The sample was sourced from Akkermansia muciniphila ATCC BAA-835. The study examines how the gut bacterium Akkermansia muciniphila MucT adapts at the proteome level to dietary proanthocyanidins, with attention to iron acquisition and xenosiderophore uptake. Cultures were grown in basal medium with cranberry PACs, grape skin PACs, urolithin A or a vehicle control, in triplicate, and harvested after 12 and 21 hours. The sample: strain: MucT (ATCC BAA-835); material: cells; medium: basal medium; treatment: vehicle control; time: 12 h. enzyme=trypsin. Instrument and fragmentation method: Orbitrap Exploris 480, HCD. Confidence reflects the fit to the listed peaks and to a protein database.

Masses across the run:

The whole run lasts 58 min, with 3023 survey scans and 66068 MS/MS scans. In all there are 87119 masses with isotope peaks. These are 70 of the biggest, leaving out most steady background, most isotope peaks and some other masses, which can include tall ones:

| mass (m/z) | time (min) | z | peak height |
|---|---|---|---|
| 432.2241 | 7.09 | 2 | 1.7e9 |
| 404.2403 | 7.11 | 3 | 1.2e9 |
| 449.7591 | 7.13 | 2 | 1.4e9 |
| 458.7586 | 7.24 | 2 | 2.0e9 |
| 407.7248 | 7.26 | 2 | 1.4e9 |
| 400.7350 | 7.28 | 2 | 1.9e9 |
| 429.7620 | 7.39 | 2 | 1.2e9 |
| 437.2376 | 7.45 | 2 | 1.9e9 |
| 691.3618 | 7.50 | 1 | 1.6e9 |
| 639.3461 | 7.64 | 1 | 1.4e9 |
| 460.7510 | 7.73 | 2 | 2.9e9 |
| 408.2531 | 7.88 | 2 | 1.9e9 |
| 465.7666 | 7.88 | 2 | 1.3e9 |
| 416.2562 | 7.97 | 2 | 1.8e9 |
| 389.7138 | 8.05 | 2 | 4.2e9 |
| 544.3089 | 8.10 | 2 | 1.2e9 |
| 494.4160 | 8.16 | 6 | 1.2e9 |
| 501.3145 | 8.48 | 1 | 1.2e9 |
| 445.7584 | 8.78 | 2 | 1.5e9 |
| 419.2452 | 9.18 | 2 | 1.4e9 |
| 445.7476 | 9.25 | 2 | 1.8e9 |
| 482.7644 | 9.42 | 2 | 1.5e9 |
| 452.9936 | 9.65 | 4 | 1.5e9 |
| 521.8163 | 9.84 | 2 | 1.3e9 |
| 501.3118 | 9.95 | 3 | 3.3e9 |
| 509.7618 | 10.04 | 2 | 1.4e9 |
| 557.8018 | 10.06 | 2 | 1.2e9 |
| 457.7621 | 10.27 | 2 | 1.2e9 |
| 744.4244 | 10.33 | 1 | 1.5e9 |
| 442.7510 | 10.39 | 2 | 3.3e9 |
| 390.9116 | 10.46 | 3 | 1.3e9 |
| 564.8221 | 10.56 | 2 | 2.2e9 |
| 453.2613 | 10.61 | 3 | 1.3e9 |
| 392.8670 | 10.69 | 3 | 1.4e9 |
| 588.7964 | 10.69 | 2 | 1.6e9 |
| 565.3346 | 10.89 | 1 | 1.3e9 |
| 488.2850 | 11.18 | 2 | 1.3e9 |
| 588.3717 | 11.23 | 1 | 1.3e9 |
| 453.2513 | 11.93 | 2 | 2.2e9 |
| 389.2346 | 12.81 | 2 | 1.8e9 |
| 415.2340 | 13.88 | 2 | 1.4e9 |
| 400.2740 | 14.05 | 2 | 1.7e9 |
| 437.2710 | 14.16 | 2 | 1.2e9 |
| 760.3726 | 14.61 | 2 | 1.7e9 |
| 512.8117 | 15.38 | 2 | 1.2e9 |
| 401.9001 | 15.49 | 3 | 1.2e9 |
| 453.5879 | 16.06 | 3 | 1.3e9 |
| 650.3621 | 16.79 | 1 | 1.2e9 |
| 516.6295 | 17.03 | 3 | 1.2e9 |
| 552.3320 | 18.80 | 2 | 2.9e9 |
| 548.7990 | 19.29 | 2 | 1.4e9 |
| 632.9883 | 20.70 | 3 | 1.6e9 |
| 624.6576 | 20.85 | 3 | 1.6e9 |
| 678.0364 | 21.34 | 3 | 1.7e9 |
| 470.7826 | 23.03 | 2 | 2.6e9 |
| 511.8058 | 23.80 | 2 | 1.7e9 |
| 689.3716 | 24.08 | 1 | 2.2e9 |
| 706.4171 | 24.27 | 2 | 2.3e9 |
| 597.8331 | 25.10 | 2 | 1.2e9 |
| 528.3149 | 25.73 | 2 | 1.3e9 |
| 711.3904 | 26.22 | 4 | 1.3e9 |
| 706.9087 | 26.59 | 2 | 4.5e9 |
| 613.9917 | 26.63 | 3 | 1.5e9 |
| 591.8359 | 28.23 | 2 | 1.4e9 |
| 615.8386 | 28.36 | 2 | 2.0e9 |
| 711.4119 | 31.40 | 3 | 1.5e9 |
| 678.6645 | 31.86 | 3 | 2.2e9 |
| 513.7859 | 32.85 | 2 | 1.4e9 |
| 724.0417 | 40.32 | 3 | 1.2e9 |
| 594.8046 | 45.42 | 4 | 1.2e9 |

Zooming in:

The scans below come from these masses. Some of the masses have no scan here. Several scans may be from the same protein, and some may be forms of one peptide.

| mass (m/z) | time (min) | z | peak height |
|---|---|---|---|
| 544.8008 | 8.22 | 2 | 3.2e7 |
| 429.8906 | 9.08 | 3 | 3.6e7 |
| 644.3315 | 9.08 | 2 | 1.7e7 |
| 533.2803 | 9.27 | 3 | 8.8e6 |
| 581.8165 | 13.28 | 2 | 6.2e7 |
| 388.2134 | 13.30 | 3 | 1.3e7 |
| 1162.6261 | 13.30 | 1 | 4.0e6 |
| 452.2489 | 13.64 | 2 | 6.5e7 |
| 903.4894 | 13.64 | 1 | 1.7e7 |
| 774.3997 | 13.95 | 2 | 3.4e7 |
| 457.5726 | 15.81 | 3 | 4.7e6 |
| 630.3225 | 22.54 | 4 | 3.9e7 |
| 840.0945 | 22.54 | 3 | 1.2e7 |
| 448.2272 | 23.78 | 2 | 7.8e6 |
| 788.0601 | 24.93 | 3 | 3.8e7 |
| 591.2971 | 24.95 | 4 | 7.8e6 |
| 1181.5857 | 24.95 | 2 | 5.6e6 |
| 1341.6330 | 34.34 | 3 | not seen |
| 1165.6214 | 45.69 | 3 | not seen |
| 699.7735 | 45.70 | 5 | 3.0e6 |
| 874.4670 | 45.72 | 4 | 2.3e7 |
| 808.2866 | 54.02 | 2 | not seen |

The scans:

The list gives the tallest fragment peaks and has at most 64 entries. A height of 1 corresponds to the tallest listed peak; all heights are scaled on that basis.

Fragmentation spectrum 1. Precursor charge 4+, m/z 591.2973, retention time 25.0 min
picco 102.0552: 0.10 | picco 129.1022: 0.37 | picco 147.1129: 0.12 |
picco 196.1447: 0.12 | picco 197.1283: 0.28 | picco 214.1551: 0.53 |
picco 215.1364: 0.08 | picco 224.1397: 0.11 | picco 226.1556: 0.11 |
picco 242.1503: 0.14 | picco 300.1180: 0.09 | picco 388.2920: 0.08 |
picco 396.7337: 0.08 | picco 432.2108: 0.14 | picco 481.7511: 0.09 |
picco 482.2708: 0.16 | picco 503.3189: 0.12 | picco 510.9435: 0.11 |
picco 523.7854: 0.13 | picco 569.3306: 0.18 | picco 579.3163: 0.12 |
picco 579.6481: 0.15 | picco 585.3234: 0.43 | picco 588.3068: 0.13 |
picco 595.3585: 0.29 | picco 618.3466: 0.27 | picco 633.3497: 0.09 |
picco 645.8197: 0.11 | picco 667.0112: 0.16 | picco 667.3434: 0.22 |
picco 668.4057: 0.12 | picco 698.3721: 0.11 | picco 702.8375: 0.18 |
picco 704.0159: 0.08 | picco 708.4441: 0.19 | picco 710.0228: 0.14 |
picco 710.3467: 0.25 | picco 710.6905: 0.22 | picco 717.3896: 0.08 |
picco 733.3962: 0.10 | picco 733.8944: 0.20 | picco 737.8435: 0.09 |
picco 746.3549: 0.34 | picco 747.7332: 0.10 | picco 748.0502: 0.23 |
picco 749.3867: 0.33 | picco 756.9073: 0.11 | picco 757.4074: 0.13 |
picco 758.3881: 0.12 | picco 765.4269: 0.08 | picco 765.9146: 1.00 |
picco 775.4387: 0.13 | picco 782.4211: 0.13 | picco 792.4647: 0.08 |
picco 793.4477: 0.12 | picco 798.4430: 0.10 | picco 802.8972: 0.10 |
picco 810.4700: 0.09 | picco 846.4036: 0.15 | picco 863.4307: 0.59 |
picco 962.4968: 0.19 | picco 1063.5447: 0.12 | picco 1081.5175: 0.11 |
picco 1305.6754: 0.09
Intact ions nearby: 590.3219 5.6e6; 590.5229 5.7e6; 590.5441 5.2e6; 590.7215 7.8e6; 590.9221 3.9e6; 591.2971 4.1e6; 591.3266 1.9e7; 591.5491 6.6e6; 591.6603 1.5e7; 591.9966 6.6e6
Proposed sequence: SKVQWEISNDEVTDRDTALR
Confidence: 90%
Assigned peaks: 102.0552 imm. E | 523.7854 y9++ | 588.3068 y10++ | 645.8197 y11++ | 702.8375 y12++ | 737.8435 y13-NH3++ | 746.3549 y13++ | 758.3881 b6 | 802.8972 y14++
Apparently also in the isolation window: QLPKELTVNMDDKLK (3+), giving 147.1129 y1 | 242.1503 b2 | 388.2920 y3 | 503.3189 y4 | 618.3466 y5 | 749.3867 y6 | 810.4700 b7 | 863.4307 y7 | 962.4968 y8 | 1063.5447 y9 | 1305.6754 y11

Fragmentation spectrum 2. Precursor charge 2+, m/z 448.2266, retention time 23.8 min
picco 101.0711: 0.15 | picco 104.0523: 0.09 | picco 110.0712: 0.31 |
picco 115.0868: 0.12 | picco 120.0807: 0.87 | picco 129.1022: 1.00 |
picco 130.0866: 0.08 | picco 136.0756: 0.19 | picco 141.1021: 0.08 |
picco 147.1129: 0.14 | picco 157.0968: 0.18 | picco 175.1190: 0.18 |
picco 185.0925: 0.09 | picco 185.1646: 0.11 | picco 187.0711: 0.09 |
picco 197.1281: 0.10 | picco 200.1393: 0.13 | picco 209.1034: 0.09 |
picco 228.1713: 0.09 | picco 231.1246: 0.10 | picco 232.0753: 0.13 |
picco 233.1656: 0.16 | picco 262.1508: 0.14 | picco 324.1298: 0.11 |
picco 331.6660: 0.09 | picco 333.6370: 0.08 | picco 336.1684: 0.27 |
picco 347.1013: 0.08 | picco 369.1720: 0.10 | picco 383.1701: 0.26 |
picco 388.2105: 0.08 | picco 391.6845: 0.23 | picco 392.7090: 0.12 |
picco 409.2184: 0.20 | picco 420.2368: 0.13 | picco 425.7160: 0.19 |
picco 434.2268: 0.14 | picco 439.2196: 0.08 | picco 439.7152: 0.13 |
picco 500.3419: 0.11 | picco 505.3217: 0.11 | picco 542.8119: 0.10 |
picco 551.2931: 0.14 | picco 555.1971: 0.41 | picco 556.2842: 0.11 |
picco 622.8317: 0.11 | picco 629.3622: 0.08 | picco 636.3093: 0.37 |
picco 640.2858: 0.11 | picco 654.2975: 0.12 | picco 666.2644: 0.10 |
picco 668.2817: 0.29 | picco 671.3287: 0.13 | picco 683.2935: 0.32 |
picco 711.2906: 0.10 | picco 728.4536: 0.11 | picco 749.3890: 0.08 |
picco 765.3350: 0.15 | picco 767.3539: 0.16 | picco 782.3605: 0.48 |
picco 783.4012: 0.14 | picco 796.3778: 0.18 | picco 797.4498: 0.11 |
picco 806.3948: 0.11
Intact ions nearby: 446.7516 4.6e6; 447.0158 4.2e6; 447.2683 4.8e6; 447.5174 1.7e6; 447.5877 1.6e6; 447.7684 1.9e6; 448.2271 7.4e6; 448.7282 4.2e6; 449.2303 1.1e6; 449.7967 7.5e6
Proposed sequence: unknown

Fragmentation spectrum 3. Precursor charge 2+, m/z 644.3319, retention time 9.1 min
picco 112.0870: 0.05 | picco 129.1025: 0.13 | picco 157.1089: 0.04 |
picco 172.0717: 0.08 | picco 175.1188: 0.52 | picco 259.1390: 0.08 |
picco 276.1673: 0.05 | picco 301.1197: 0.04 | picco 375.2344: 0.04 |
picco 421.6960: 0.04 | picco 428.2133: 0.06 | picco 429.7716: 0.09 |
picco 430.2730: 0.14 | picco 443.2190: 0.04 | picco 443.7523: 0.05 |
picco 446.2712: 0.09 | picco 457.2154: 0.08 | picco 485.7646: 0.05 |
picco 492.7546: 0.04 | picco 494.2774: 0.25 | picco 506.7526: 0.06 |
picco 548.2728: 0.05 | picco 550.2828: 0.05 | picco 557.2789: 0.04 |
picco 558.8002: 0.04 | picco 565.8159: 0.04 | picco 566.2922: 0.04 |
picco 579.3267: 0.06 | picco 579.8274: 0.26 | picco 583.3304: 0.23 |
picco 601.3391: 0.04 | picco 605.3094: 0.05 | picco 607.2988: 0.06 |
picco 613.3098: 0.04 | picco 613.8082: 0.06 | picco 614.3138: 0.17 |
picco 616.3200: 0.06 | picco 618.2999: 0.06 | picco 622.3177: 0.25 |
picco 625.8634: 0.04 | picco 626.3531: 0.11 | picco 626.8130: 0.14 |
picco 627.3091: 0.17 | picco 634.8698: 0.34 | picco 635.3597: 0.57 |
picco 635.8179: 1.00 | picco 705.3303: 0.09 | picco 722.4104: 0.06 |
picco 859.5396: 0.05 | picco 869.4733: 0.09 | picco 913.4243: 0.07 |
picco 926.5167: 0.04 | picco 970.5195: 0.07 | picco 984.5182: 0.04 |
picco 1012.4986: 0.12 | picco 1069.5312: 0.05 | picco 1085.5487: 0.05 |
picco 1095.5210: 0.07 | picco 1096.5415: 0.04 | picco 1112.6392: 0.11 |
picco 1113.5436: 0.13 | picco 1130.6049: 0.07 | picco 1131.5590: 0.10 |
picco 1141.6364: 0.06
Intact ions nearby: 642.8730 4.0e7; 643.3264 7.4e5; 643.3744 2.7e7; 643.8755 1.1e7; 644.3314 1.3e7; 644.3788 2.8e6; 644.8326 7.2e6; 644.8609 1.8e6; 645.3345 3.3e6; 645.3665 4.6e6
Proposed sequence: GNETFRHAVTR
Confidence: 99%
Assigned peaks: 112.0870 imm. R-NH3 | 157.1089 y1-H2O | 172.0717 b2 | 175.1188 y1 | 259.1390 y2-NH3 | 276.1673 y2 | 301.1197 b3 | 375.2344 y3 | 421.6960 b7++ | 443.7523 y7++ | 446.2712 y4 | 457.2154 b8++ | 485.7646 y8-NH3++ | 494.2774 y8++ | 506.7526 b9++ | 548.2728 b10-H2O++ | 550.2828 y9-NH3++ | 557.2789 b10++ | 558.8002 y9++ | 583.3304 y5 | 607.2988 y10-NH3++ | 635.8179 precursor-NH3++ | 705.3303 b6 | 722.4104 y6-NH3 | 869.4733 y7-NH3 | 913.4243 b8 | 970.5195 y8-NH3 | 1012.4986 b9 | 1085.5487 a10 | 1095.5210 b10-H2O | 1113.5436 b10

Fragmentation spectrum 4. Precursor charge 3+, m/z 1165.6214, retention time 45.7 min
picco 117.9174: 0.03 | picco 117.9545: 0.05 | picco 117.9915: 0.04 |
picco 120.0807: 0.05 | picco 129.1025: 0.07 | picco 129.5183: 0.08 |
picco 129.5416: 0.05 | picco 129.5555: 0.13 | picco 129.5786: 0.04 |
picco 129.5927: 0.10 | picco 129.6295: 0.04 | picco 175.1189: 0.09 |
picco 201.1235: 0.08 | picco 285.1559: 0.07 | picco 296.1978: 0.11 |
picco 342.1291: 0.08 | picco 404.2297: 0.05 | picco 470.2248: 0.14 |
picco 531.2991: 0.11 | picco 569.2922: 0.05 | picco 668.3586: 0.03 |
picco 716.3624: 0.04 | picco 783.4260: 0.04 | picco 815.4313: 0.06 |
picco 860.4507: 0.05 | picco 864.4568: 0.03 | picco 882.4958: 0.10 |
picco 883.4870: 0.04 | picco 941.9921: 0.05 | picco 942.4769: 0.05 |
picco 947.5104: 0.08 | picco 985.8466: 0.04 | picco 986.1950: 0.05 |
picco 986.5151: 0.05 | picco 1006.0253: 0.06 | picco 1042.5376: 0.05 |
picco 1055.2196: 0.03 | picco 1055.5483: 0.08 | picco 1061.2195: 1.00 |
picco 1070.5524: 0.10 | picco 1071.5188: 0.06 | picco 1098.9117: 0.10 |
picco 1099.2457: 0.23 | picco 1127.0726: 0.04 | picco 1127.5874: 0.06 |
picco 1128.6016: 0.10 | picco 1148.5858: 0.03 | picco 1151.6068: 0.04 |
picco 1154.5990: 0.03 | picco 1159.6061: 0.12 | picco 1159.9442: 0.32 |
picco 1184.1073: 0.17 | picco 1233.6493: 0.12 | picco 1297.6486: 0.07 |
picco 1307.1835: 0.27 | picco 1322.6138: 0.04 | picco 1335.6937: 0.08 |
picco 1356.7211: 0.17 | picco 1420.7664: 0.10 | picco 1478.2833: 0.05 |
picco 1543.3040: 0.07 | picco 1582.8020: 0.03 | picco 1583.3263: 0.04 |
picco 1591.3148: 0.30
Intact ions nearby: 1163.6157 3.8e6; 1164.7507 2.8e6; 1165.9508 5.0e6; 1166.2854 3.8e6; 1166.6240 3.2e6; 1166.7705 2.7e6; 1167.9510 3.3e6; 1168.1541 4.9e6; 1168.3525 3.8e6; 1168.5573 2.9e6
Proposed sequence: LSIPEDKVFVNIEKYGNTSAAAVAIAFDEARR
Confidence: 99%
Assigned peaks: 120.0807 imm. F | 175.1189 y1 | 201.1235 b2 | 296.1978 b3-H2O | 342.1291 internal PED | 470.2248 internal PEDK | 531.2991 y4 | 569.2922 internal PEDKV | 716.3624 internal PEDKVF | 783.4260 b7 | 860.4507 y17++ | 882.4958 b8 | 941.9921 y18++ | 1006.0253 y19++ | 1061.2195 y29+++ | 1070.5524 y20++ | 1098.9117 y30+++ | 1099.2457 y30+++ isotope | 1127.0726 y21++ | 1159.6061 precursor-H2O+++ | 1159.9442 precursor-NH3+++ | 1184.1073 y22++ | 1233.6493 y23++ | 1307.1835 y24++ | 1356.7211 y25++ | 1420.7664 y26++ | 1478.2833 y27++ | 1582.8020 b30++ | 1591.3148 y29++

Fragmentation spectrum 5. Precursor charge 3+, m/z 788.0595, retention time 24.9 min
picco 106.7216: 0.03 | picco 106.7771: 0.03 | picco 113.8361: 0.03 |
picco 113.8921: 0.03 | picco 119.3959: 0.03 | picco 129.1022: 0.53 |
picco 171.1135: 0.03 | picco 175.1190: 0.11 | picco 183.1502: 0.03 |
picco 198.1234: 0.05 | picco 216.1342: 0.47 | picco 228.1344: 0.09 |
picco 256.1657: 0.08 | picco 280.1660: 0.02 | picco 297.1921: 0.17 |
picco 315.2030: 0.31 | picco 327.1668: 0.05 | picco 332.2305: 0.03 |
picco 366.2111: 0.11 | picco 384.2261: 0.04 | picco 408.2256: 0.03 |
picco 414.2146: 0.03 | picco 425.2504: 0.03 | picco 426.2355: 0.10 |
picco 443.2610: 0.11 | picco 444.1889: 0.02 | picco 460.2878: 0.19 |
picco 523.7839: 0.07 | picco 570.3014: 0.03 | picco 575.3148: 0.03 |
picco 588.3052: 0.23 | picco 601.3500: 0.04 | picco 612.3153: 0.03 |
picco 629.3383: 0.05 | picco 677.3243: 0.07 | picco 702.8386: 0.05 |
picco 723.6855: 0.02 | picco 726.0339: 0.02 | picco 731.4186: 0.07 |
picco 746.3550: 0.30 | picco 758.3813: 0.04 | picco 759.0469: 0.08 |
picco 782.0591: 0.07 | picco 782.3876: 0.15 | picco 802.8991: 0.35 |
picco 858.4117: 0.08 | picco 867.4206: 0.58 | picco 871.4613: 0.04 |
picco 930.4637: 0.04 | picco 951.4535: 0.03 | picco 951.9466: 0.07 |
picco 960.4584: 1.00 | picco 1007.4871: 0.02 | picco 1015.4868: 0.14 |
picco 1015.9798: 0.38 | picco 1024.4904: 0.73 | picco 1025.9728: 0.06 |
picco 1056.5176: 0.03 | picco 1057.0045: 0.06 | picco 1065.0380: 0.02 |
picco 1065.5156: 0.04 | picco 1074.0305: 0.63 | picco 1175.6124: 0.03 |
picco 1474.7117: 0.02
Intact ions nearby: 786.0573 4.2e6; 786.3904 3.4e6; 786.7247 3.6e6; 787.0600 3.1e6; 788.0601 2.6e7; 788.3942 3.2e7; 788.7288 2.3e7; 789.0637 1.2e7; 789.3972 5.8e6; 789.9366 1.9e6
Same neutral mass as scan 1, in a different charge state and at about the same time. Shared peaks include that scan's b6, y9++, y10++, y12++, y13++ and y14++.
Proposed sequence: SKVQWEISNDEVTDRDTALR
Confidence: 99%
Assigned peaks: 175.1190 y1 | 198.1234 b2-H2O | 216.1342 b2 | 228.1344 internal VQ | 297.1921 b3-H2O | 315.2030 b3 | 366.2111 y6++ | 414.2146 internal VQW | 425.2504 b4-H2O | 426.2355 b4-NH3 | 443.2610 b4 | 444.1889 internal QWE | 460.2878 y4 | 523.7839 y9++ | 575.3148 y5 | 588.3052 y10++ | 601.3500 a5 | 612.3153 b5-NH3 | 629.3383 b5 | 702.8386 y12++ | 731.4186 y6 | 746.3550 y13++ | 758.3813 b6 | 759.0469 y19+++ | 782.0591 precursor-H2O+++ | 782.3876 precursor-NH3+++ | 802.8991 y14++ | 858.4117 y15-H2O++ | 867.4206 y15++ | 871.4613 b7 | 930.4637 y8-NH3 | 951.4535 y16-H2O++ | 951.9466 b16++ | 960.4584 y16++ | 1015.4868 y17-H2O++ | 1015.9798 y17-NH3++ | 1024.4904 y17++ | 1065.5156 y18-NH3++ | 1074.0305 y18++ | 1175.6124 y10

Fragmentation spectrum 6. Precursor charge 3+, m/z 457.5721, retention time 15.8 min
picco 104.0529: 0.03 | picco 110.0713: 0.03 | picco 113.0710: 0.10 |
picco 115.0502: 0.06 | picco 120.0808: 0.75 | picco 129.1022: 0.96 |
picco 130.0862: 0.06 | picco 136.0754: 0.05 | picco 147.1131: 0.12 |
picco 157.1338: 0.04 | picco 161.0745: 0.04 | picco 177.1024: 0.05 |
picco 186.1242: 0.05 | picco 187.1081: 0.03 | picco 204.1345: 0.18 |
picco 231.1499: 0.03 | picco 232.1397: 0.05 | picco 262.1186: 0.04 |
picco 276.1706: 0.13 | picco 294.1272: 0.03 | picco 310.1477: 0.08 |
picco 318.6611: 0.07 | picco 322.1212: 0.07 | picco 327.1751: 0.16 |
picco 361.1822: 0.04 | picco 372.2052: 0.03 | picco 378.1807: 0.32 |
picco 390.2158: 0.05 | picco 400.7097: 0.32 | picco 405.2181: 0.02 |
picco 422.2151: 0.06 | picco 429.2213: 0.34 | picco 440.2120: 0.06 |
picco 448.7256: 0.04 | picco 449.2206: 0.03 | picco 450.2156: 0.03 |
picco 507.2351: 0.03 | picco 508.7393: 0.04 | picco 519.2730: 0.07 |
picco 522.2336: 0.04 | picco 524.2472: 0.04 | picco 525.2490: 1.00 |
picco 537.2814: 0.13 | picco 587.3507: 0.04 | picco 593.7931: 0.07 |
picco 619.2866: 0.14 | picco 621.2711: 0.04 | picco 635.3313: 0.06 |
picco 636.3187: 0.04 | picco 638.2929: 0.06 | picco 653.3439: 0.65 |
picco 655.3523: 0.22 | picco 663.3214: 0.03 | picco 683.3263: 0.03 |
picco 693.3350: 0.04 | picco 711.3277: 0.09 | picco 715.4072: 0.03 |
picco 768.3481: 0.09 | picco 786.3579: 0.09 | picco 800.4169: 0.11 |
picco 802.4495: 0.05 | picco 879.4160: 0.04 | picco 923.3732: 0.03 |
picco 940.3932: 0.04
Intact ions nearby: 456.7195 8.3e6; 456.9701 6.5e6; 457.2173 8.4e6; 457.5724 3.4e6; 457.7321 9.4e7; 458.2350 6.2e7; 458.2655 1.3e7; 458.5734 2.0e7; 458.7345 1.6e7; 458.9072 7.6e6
Proposed sequence: AIVAHWKEACSR
Confidence: 90%
Assigned peaks: 110.0713 imm. H | 157.1338 a2 | 440.2120 y7++ | 508.7393 y8++ | 593.7931 y10++ | 693.3350 y6 | 879.4160 y7

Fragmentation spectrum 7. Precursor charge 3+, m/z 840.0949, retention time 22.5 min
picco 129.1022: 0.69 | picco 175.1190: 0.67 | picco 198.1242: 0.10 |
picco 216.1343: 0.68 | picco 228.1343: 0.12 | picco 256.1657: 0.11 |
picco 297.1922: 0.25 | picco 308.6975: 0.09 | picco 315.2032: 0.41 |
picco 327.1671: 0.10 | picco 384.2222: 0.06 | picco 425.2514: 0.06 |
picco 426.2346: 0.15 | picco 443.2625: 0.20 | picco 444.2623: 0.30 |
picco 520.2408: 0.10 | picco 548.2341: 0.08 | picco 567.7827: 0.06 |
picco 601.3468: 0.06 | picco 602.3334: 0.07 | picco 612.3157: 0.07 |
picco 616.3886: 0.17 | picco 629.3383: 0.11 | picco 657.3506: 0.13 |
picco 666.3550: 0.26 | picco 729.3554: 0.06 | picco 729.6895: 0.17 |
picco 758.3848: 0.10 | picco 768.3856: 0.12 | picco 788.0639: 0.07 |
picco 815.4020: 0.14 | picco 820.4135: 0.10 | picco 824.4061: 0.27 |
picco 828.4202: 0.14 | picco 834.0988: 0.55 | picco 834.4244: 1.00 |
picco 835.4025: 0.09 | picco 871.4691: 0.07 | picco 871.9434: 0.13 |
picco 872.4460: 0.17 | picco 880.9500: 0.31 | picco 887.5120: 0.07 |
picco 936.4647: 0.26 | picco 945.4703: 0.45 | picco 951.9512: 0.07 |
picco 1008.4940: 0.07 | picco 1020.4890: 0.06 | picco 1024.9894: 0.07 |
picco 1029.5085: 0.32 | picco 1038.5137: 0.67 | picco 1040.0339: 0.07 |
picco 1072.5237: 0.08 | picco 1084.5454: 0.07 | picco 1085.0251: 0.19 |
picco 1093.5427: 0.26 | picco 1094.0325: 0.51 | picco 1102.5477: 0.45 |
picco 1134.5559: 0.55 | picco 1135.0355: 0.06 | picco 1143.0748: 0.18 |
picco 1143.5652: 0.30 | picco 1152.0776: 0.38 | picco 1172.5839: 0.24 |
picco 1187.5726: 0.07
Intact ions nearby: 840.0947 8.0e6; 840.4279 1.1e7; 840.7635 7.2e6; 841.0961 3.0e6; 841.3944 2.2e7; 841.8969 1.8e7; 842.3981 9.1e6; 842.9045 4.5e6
Relative to scan 1, the neutral mass is about 156.10 Da heavier. Recurring here: scan 1's b6. Shifted by that mass, divided by the ion's charge: scan 1's y10++ to 666.3550 (y11++ here), y13++ to 824.4061 (y14++ here), y14++ to 880.9500 (y15++ here).
Proposed sequence: SKVQWEISNDEVTDRDTALRR
Confidence: 99%
Assigned peaks: 175.1190 y1 | 198.1242 b2-H2O | 216.1343 b2 | 228.1343 internal VQ | 297.1922 b3-H2O | 308.6975 y5++ | 315.2032 b3 | 425.2514 b4-H2O | 426.2346 b4-NH3 | 443.2625 b4 | 444.2623 y7++ | 601.3468 a5 | 612.3157 b5-NH3 | 616.3886 y5 | 629.3383 b5 | 657.3506 y11-H2O++ | 666.3550 y11++ | 758.3848 b6 | 768.3856 y19+++ | 815.4020 y14-H2O++ | 824.4061 y14++ | 834.0988 precursor-H2O+++ | 834.4244 precursor-NH3+++ | 871.4691 b7 | 871.9434 y15-H2O++ | 872.4460 y15-H2O++ isotope | 880.9500 y15++ | 887.5120 y7 | 936.4647 y16-H2O++ | 945.4703 y16++ | 951.9512 b16++ | 1029.5085 y17-H2O++ | 1038.5137 y17++ | 1093.5427 y18-H2O++ | 1094.0325 y18-NH3++ | 1102.5477 y18++ | 1143.0748 y19-H2O++ | 1143.5652 y19-NH3++ | 1152.0776 y19++ | 1172.5839 b20++ | 1187.5726 b10

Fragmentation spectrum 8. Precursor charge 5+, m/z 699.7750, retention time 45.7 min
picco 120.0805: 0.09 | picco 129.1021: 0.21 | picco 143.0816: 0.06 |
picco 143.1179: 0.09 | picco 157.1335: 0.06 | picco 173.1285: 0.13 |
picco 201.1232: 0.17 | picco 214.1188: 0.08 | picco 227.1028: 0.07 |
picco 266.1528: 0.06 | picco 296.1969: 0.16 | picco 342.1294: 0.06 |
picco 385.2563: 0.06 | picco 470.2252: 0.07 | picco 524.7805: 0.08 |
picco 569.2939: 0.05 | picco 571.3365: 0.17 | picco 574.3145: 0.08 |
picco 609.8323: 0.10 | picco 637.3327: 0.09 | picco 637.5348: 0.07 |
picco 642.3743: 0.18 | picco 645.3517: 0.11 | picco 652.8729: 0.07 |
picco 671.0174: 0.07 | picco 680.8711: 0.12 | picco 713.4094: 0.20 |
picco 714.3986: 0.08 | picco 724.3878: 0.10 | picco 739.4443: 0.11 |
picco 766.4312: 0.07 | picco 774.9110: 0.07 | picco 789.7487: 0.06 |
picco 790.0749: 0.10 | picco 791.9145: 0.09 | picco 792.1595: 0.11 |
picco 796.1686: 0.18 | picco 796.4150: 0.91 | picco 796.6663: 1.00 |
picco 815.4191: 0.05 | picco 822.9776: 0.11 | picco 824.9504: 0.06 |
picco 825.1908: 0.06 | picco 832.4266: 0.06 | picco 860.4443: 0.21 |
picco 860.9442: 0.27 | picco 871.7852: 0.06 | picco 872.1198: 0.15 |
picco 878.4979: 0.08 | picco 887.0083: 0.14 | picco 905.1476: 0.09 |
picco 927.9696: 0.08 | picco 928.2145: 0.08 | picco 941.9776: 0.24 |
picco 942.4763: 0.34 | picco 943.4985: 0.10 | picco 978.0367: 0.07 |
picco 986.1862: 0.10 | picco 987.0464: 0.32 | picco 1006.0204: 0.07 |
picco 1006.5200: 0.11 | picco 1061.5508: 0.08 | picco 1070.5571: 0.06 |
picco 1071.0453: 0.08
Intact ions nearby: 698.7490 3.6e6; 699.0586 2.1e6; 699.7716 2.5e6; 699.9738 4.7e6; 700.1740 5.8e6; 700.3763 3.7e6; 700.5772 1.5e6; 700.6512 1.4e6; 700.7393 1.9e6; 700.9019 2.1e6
Same neutral mass as scan 4, at another charge and at about the same time. Recurring here: scan 4's b2, y17++, y18++ and y19++.
Proposed sequence: LSIPEDKVFVNIEKYGNTSAAAVAIAFDEARR
Confidence: 90%
Assigned peaks: 120.0805 imm. F | 173.1285 a2 | 201.1232 b2 | 214.1188 internal AAA | 266.1528 y4++ | 296.1969 b3-H2O | 342.1294 internal PED | 470.2252 internal PEDK | 524.7805 y9++ | 569.2939 internal PEDKV | 574.3145 y10++ | 609.8323 y11++ | 645.3517 y12++ | 671.0174 y19+++ | 680.8711 y13++ | 724.3878 y14++ | 774.9110 y15++ | 789.7487 y22+++ | 860.4443 y17++ | 860.9442 y17++ isotope | 871.7852 y24+++ | 872.1198 y24+++ isotope | 941.9776 y18++ | 942.4763 y18++ isotope | 1006.0204 y19++ | 1006.5200 y19++ isotope

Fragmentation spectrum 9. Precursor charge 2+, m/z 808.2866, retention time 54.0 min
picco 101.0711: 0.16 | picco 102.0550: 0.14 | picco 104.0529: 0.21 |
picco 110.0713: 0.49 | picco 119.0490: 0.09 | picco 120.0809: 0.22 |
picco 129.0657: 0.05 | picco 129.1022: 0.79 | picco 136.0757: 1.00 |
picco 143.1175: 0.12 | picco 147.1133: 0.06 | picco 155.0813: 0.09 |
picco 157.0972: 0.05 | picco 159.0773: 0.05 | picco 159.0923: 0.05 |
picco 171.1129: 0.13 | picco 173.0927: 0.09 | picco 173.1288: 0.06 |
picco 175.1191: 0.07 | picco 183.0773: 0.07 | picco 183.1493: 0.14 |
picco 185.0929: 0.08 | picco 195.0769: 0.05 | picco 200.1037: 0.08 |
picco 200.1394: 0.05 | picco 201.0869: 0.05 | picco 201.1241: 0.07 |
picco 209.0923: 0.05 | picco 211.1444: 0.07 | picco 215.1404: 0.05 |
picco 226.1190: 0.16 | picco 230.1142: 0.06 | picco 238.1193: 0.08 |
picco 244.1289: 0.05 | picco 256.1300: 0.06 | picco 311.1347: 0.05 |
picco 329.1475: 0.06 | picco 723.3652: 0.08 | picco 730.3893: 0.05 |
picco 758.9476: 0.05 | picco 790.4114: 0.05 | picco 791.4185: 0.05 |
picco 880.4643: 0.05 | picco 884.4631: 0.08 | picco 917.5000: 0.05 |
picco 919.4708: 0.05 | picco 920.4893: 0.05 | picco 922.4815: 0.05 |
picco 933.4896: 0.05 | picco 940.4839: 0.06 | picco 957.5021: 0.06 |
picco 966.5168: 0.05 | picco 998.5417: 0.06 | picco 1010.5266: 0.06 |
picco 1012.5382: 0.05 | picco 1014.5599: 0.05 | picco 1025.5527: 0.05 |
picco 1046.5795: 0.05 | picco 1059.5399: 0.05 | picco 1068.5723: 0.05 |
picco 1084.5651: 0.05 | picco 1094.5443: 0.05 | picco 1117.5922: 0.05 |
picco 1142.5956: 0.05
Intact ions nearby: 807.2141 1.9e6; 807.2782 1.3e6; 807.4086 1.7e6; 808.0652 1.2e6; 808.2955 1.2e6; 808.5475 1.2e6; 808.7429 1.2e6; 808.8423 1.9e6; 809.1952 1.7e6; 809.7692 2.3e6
Proposed sequence: none found

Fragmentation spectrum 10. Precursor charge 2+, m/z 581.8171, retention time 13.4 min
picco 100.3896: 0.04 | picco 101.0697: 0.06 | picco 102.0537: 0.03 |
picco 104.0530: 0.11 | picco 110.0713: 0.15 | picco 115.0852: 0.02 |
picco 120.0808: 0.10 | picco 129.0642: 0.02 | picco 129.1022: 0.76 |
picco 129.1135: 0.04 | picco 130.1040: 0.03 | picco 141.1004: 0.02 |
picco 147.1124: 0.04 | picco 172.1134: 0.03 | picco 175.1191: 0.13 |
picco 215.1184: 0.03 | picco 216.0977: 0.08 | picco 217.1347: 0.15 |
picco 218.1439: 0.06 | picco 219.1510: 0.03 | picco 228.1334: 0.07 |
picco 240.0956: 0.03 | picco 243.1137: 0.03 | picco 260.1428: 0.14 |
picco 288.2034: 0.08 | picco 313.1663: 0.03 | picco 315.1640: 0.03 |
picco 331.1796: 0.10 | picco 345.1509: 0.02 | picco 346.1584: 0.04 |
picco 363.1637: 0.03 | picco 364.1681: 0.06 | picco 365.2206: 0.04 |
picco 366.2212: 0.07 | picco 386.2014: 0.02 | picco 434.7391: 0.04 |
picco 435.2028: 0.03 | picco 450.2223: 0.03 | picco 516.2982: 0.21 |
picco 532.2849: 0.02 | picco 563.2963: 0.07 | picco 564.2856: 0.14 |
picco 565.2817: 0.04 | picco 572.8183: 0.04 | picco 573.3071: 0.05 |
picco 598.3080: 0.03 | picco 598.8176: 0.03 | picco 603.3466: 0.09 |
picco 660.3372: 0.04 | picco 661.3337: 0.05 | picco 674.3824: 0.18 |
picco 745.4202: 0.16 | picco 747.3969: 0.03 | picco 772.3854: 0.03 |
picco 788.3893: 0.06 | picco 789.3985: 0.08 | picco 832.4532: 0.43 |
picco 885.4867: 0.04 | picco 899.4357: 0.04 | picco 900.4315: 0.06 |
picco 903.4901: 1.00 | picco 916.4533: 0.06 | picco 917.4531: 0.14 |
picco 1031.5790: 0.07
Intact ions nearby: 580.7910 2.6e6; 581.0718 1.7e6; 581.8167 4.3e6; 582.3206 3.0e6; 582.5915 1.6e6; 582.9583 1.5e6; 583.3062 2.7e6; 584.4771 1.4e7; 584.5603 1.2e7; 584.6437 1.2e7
Proposed sequence: MKASAASVIER
Confidence: 98%
Assigned peaks: 102.0537 imm. E | 104.0530 imm. M | 129.1135 imm. R | 175.1191 y1 | 243.1137 b2-NH3 | 260.1428 b2 | 313.1663 b3-H2O | 331.1796 b3 | 516.2982 y10++ | 573.3071 precursor-NH3++ | 603.3466 y5 | 674.3824 y6 | 745.4202 y7 | 832.4532 y8 | 885.4867 y9-H2O | 903.4901 y9 | 1031.5790 y10

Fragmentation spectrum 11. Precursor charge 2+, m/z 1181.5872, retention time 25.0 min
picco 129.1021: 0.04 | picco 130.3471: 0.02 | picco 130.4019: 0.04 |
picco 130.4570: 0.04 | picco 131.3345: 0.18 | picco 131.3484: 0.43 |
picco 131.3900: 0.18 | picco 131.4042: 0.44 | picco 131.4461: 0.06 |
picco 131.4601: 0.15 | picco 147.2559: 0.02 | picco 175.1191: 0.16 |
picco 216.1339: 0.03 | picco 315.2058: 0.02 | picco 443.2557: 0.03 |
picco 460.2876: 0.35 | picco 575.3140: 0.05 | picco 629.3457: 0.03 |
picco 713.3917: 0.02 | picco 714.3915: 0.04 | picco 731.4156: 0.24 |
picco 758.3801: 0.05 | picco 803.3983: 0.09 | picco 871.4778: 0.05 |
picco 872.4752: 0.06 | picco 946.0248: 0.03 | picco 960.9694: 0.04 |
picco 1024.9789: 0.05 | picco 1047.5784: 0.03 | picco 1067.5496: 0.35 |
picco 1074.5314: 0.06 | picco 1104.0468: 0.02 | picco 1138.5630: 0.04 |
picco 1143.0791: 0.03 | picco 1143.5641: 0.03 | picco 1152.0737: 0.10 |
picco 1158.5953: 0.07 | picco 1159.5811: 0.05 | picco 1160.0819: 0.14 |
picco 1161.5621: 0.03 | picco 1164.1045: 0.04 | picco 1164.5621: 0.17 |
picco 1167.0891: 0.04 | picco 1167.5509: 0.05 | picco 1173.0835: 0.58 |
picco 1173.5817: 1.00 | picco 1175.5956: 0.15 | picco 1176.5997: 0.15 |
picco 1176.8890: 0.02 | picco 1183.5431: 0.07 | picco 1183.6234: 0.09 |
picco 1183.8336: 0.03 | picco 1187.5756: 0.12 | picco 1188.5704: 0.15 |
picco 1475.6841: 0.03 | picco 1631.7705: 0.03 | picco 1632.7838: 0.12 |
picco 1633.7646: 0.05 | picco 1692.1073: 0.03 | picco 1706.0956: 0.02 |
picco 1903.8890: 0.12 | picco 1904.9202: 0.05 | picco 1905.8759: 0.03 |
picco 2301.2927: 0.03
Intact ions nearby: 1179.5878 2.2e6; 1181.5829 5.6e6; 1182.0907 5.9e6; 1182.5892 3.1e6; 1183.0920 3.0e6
Same neutral mass as scan 5, in a different charge state and at about the same time. Shared peaks include that scan's b5, b6, b7, y1, y4, y5, y6 and y10.
Proposed sequence: SKVQWEISNDEVTDRDTALR
Confidence: 99%
Assigned peaks: 175.1191 y1 | 216.1339 b2 | 315.2058 b3 | 443.2557 b4 | 460.2876 y4 | 575.3140 y5 | 629.3457 b5 | 713.3917 y6-H2O | 714.3915 y6-NH3 | 731.4156 y6 | 758.3801 b6 | 871.4778 b7 | 1158.5953 y10-NH3 | 1159.5811 a10 | 1173.0835 precursor-NH3++ | 1173.5817 precursor-NH3++ isotope | 1175.5956 y10 | 1176.5997 y10 isotope | 1187.5756 b10 | 1188.5704 b10 isotope | 1631.7705 b14

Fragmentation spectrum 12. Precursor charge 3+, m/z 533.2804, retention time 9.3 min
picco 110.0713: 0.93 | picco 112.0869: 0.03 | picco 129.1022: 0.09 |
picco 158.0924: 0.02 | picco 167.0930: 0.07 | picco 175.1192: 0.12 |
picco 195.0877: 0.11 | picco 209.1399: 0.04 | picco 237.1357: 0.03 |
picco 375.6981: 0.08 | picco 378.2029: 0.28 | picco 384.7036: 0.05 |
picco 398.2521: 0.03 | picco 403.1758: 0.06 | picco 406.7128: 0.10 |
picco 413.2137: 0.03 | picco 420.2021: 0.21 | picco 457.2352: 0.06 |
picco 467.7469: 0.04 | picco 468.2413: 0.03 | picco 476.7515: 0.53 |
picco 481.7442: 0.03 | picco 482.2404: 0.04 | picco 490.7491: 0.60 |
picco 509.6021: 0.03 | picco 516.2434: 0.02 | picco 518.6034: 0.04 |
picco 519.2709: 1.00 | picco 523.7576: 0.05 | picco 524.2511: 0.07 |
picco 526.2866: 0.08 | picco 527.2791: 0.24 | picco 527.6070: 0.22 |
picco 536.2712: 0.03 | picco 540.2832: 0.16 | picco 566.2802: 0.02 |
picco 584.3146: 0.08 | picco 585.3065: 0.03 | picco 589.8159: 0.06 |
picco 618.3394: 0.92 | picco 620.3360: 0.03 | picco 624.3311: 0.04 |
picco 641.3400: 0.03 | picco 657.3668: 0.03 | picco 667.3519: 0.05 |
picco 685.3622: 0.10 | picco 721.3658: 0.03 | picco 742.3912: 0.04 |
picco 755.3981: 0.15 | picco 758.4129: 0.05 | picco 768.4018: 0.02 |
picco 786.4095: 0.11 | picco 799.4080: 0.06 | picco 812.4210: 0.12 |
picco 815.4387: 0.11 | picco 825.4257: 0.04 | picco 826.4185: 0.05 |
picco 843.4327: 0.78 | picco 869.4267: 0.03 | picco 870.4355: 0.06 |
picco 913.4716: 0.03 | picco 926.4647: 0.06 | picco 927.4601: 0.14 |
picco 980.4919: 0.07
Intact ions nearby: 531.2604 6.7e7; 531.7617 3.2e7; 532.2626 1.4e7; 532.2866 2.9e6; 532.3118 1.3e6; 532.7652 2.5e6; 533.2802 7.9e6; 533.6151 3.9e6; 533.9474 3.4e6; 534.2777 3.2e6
Proposed sequence: RLQEGTTGHVVC[+71.0371]AR
Confidence: 75%
Other contenders: none of these (prob. 25%)
Assigned peaks: 110.0713 imm. H | 112.0869 imm. R-NH3 | 158.0924 y1-NH3 | 167.0930 internal GH-CO | 175.1192 y1 | 195.0877 internal GH | 209.1399 internal HV-CO | 237.1357 internal HV | 378.2029 y6++ | 384.7036 b7-H2O++ | 398.2521 b3 | 403.1758 y3-NH3 | 406.7128 y7++ | 413.2137 b8-H2O++ | 420.2021 y3 | 457.2352 y8++ | 481.7442 b9-H2O++ | 482.2404 b9-NH3++ | 490.7491 b9++ | 519.2709 y4 | 527.2791 precursor-H2O+++ | 527.6070 precursor-NH3+++ | 536.2712 y10++ | 540.2832 b10++ | 584.3146 b5 | 589.8159 b11++ | 618.3394 y5 | 657.3668 a6 | 667.3519 b6-H2O | 685.3622 b6 | 721.3658 y13++ | 755.3981 y6 | 758.4129 a7 | 768.4018 b7-H2O | 786.4095 b7 | 812.4210 y7 | 815.4387 a8 | 825.4257 b8-H2O | 843.4327 b8 | 913.4716 y8 | 980.4919 b9

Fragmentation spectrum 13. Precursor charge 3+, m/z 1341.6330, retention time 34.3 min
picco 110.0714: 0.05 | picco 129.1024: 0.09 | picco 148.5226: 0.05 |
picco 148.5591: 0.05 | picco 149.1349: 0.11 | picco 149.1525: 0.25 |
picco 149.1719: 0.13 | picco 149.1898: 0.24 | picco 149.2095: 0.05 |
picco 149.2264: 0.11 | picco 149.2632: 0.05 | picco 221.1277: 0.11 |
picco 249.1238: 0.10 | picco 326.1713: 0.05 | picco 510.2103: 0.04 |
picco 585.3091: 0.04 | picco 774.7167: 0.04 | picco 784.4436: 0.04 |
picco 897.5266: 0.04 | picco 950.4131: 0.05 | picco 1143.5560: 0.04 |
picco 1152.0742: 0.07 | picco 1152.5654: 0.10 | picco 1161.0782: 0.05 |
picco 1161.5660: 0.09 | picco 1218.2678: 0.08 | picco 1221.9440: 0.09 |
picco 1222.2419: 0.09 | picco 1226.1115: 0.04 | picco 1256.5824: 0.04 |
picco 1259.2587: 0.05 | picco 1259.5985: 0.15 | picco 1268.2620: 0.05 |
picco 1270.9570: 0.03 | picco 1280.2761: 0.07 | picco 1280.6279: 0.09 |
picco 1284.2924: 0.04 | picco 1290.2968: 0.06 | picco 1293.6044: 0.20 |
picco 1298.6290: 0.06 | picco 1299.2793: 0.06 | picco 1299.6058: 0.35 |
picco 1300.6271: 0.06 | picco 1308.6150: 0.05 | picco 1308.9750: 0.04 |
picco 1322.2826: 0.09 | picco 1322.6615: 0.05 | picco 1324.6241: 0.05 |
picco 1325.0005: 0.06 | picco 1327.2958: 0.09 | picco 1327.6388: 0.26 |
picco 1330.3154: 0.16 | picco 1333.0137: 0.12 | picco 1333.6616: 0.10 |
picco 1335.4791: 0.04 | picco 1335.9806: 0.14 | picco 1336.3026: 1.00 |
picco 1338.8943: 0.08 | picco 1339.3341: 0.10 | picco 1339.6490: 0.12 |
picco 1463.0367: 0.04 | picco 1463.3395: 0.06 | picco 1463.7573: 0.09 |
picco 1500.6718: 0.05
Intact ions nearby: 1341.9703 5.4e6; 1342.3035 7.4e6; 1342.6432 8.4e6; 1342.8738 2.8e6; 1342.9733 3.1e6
Proposed sequence: no reliable match

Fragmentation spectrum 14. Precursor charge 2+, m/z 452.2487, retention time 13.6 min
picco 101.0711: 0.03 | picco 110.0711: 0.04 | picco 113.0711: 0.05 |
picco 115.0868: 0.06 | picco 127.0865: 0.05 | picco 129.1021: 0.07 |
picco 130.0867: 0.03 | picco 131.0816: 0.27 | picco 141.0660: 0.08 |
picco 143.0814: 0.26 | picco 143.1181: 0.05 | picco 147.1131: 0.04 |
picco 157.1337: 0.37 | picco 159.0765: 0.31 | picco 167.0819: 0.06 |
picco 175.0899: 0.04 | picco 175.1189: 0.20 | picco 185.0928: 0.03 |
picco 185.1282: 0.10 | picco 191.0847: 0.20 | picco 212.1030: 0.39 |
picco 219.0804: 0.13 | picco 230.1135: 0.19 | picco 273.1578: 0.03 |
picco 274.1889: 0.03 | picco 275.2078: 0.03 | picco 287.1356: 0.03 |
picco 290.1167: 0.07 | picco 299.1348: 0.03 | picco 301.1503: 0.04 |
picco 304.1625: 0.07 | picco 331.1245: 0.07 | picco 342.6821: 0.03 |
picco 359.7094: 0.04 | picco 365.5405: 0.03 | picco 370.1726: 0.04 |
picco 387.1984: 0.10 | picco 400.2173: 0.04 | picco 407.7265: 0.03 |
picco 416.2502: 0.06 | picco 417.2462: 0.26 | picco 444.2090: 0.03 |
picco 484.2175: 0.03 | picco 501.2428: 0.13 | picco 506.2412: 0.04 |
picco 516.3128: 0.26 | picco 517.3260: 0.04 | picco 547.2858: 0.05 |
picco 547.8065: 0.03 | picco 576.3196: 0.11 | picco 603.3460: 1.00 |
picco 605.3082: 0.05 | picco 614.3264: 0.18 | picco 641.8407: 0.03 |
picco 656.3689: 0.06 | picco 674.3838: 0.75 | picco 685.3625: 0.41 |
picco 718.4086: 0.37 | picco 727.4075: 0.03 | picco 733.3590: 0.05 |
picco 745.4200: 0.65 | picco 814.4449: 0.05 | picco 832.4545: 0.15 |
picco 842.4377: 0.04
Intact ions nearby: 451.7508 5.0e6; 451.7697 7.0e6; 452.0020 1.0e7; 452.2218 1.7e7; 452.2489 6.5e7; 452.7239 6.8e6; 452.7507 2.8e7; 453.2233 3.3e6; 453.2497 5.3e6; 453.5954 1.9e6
Compared with scan 10, this peptide measures about 259.14 Da lighter. Recurring here: that scan's y1, y5, y6, y7 and y8.
Proposed sequence: ASAASVIER
Confidence: 99%
Assigned peaks: 115.0868 internal AA-CO | 131.0816 a2 | 141.0660 b2-H2O | 143.0814 internal AA | 159.0765 b2 | 175.1189 y1 | 212.1030 b3-H2O | 230.1135 b3 | 273.1578 a4 | 287.1356 y2-NH3 | 301.1503 b4 | 304.1625 y2 | 370.1726 b5-H2O | 400.2173 y3-NH3 | 407.7265 y8-H2O++ | 417.2462 y3 | 516.3128 y4 | 603.3460 y5 | 656.3689 y6-H2O | 674.3838 y6 | 727.4075 y7-H2O | 745.4200 y7 | 814.4449 y8-H2O | 832.4545 y8
Apparently also in the isolation window: SMALNPDR (2+), giving 219.0804 b2 | 290.1167 b3 | 387.1984 y3 | 501.2428 y4 | 614.3264 y5 | 685.3625 y6

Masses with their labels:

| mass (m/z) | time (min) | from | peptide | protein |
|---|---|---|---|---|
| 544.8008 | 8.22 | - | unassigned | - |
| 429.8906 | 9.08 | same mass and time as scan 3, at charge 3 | GNETFRHAVTR | fabH |
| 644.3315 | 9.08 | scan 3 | GNETFRHAVTR | fabH |
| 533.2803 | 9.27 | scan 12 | RLQEGTTGHVVC[+71.0371]AR (uncertain) | Uncharacterized protein (B2UR27), if the peptide is right |
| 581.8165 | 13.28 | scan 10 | MKASAASVIER | fabH |
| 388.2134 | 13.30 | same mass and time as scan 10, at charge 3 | MKASAASVIER | fabH |
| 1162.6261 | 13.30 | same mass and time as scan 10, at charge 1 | MKASAASVIER | fabH |
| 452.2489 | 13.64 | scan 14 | ASAASVIER | fabH |
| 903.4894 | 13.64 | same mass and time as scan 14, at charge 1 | ASAASVIER | fabH |
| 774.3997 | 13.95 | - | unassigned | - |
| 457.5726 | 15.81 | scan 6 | AIVAHWKEACSR | SAM-dependent methyltransferase (B2UPT1) |
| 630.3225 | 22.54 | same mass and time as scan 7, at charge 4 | SKVQWEISNDEVTDRDTALRR | Uncharacterized protein (B2UR27) |
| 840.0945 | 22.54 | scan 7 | SKVQWEISNDEVTDRDTALRR | Uncharacterized protein (B2UR27) |
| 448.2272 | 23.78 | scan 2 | unassigned | - |
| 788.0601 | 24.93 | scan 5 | SKVQWEISNDEVTDRDTALR | Uncharacterized protein (B2UR27) |
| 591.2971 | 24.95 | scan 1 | SKVQWEISNDEVTDRDTALR | Uncharacterized protein (B2UR27) |
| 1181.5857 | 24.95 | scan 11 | SKVQWEISNDEVTDRDTALR | Uncharacterized protein (B2UR27) |
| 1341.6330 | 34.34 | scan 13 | unassigned | - |
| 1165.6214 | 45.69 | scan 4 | LSIPEDKVFVNIEKYGNTSAAAVAIAFDEARR | fabH |
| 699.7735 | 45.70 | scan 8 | LSIPEDKVFVNIEKYGNTSAAAVAIAFDEARR | fabH |
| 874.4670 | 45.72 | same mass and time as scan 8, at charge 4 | LSIPEDKVFVNIEKYGNTSAAAVAIAFDEARR | fabH |
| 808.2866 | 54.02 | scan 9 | unassigned | - |

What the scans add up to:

- Scans 1, 5, 7 and 11: 2 peptides of Uncharacterized protein (Amuc_1086, B2UR27). These scans cover residues 2-22 of its 135 residues. Scan 12 may belong here too.
- Scans 3, 4, 8, 10 and 14: 4 peptides of Beta-ketoacyl-[acyl-carrier-protein] synthase III (fabH, B2UPJ0). These scans cover residues 231-252 and 280-311 of its 339 residues.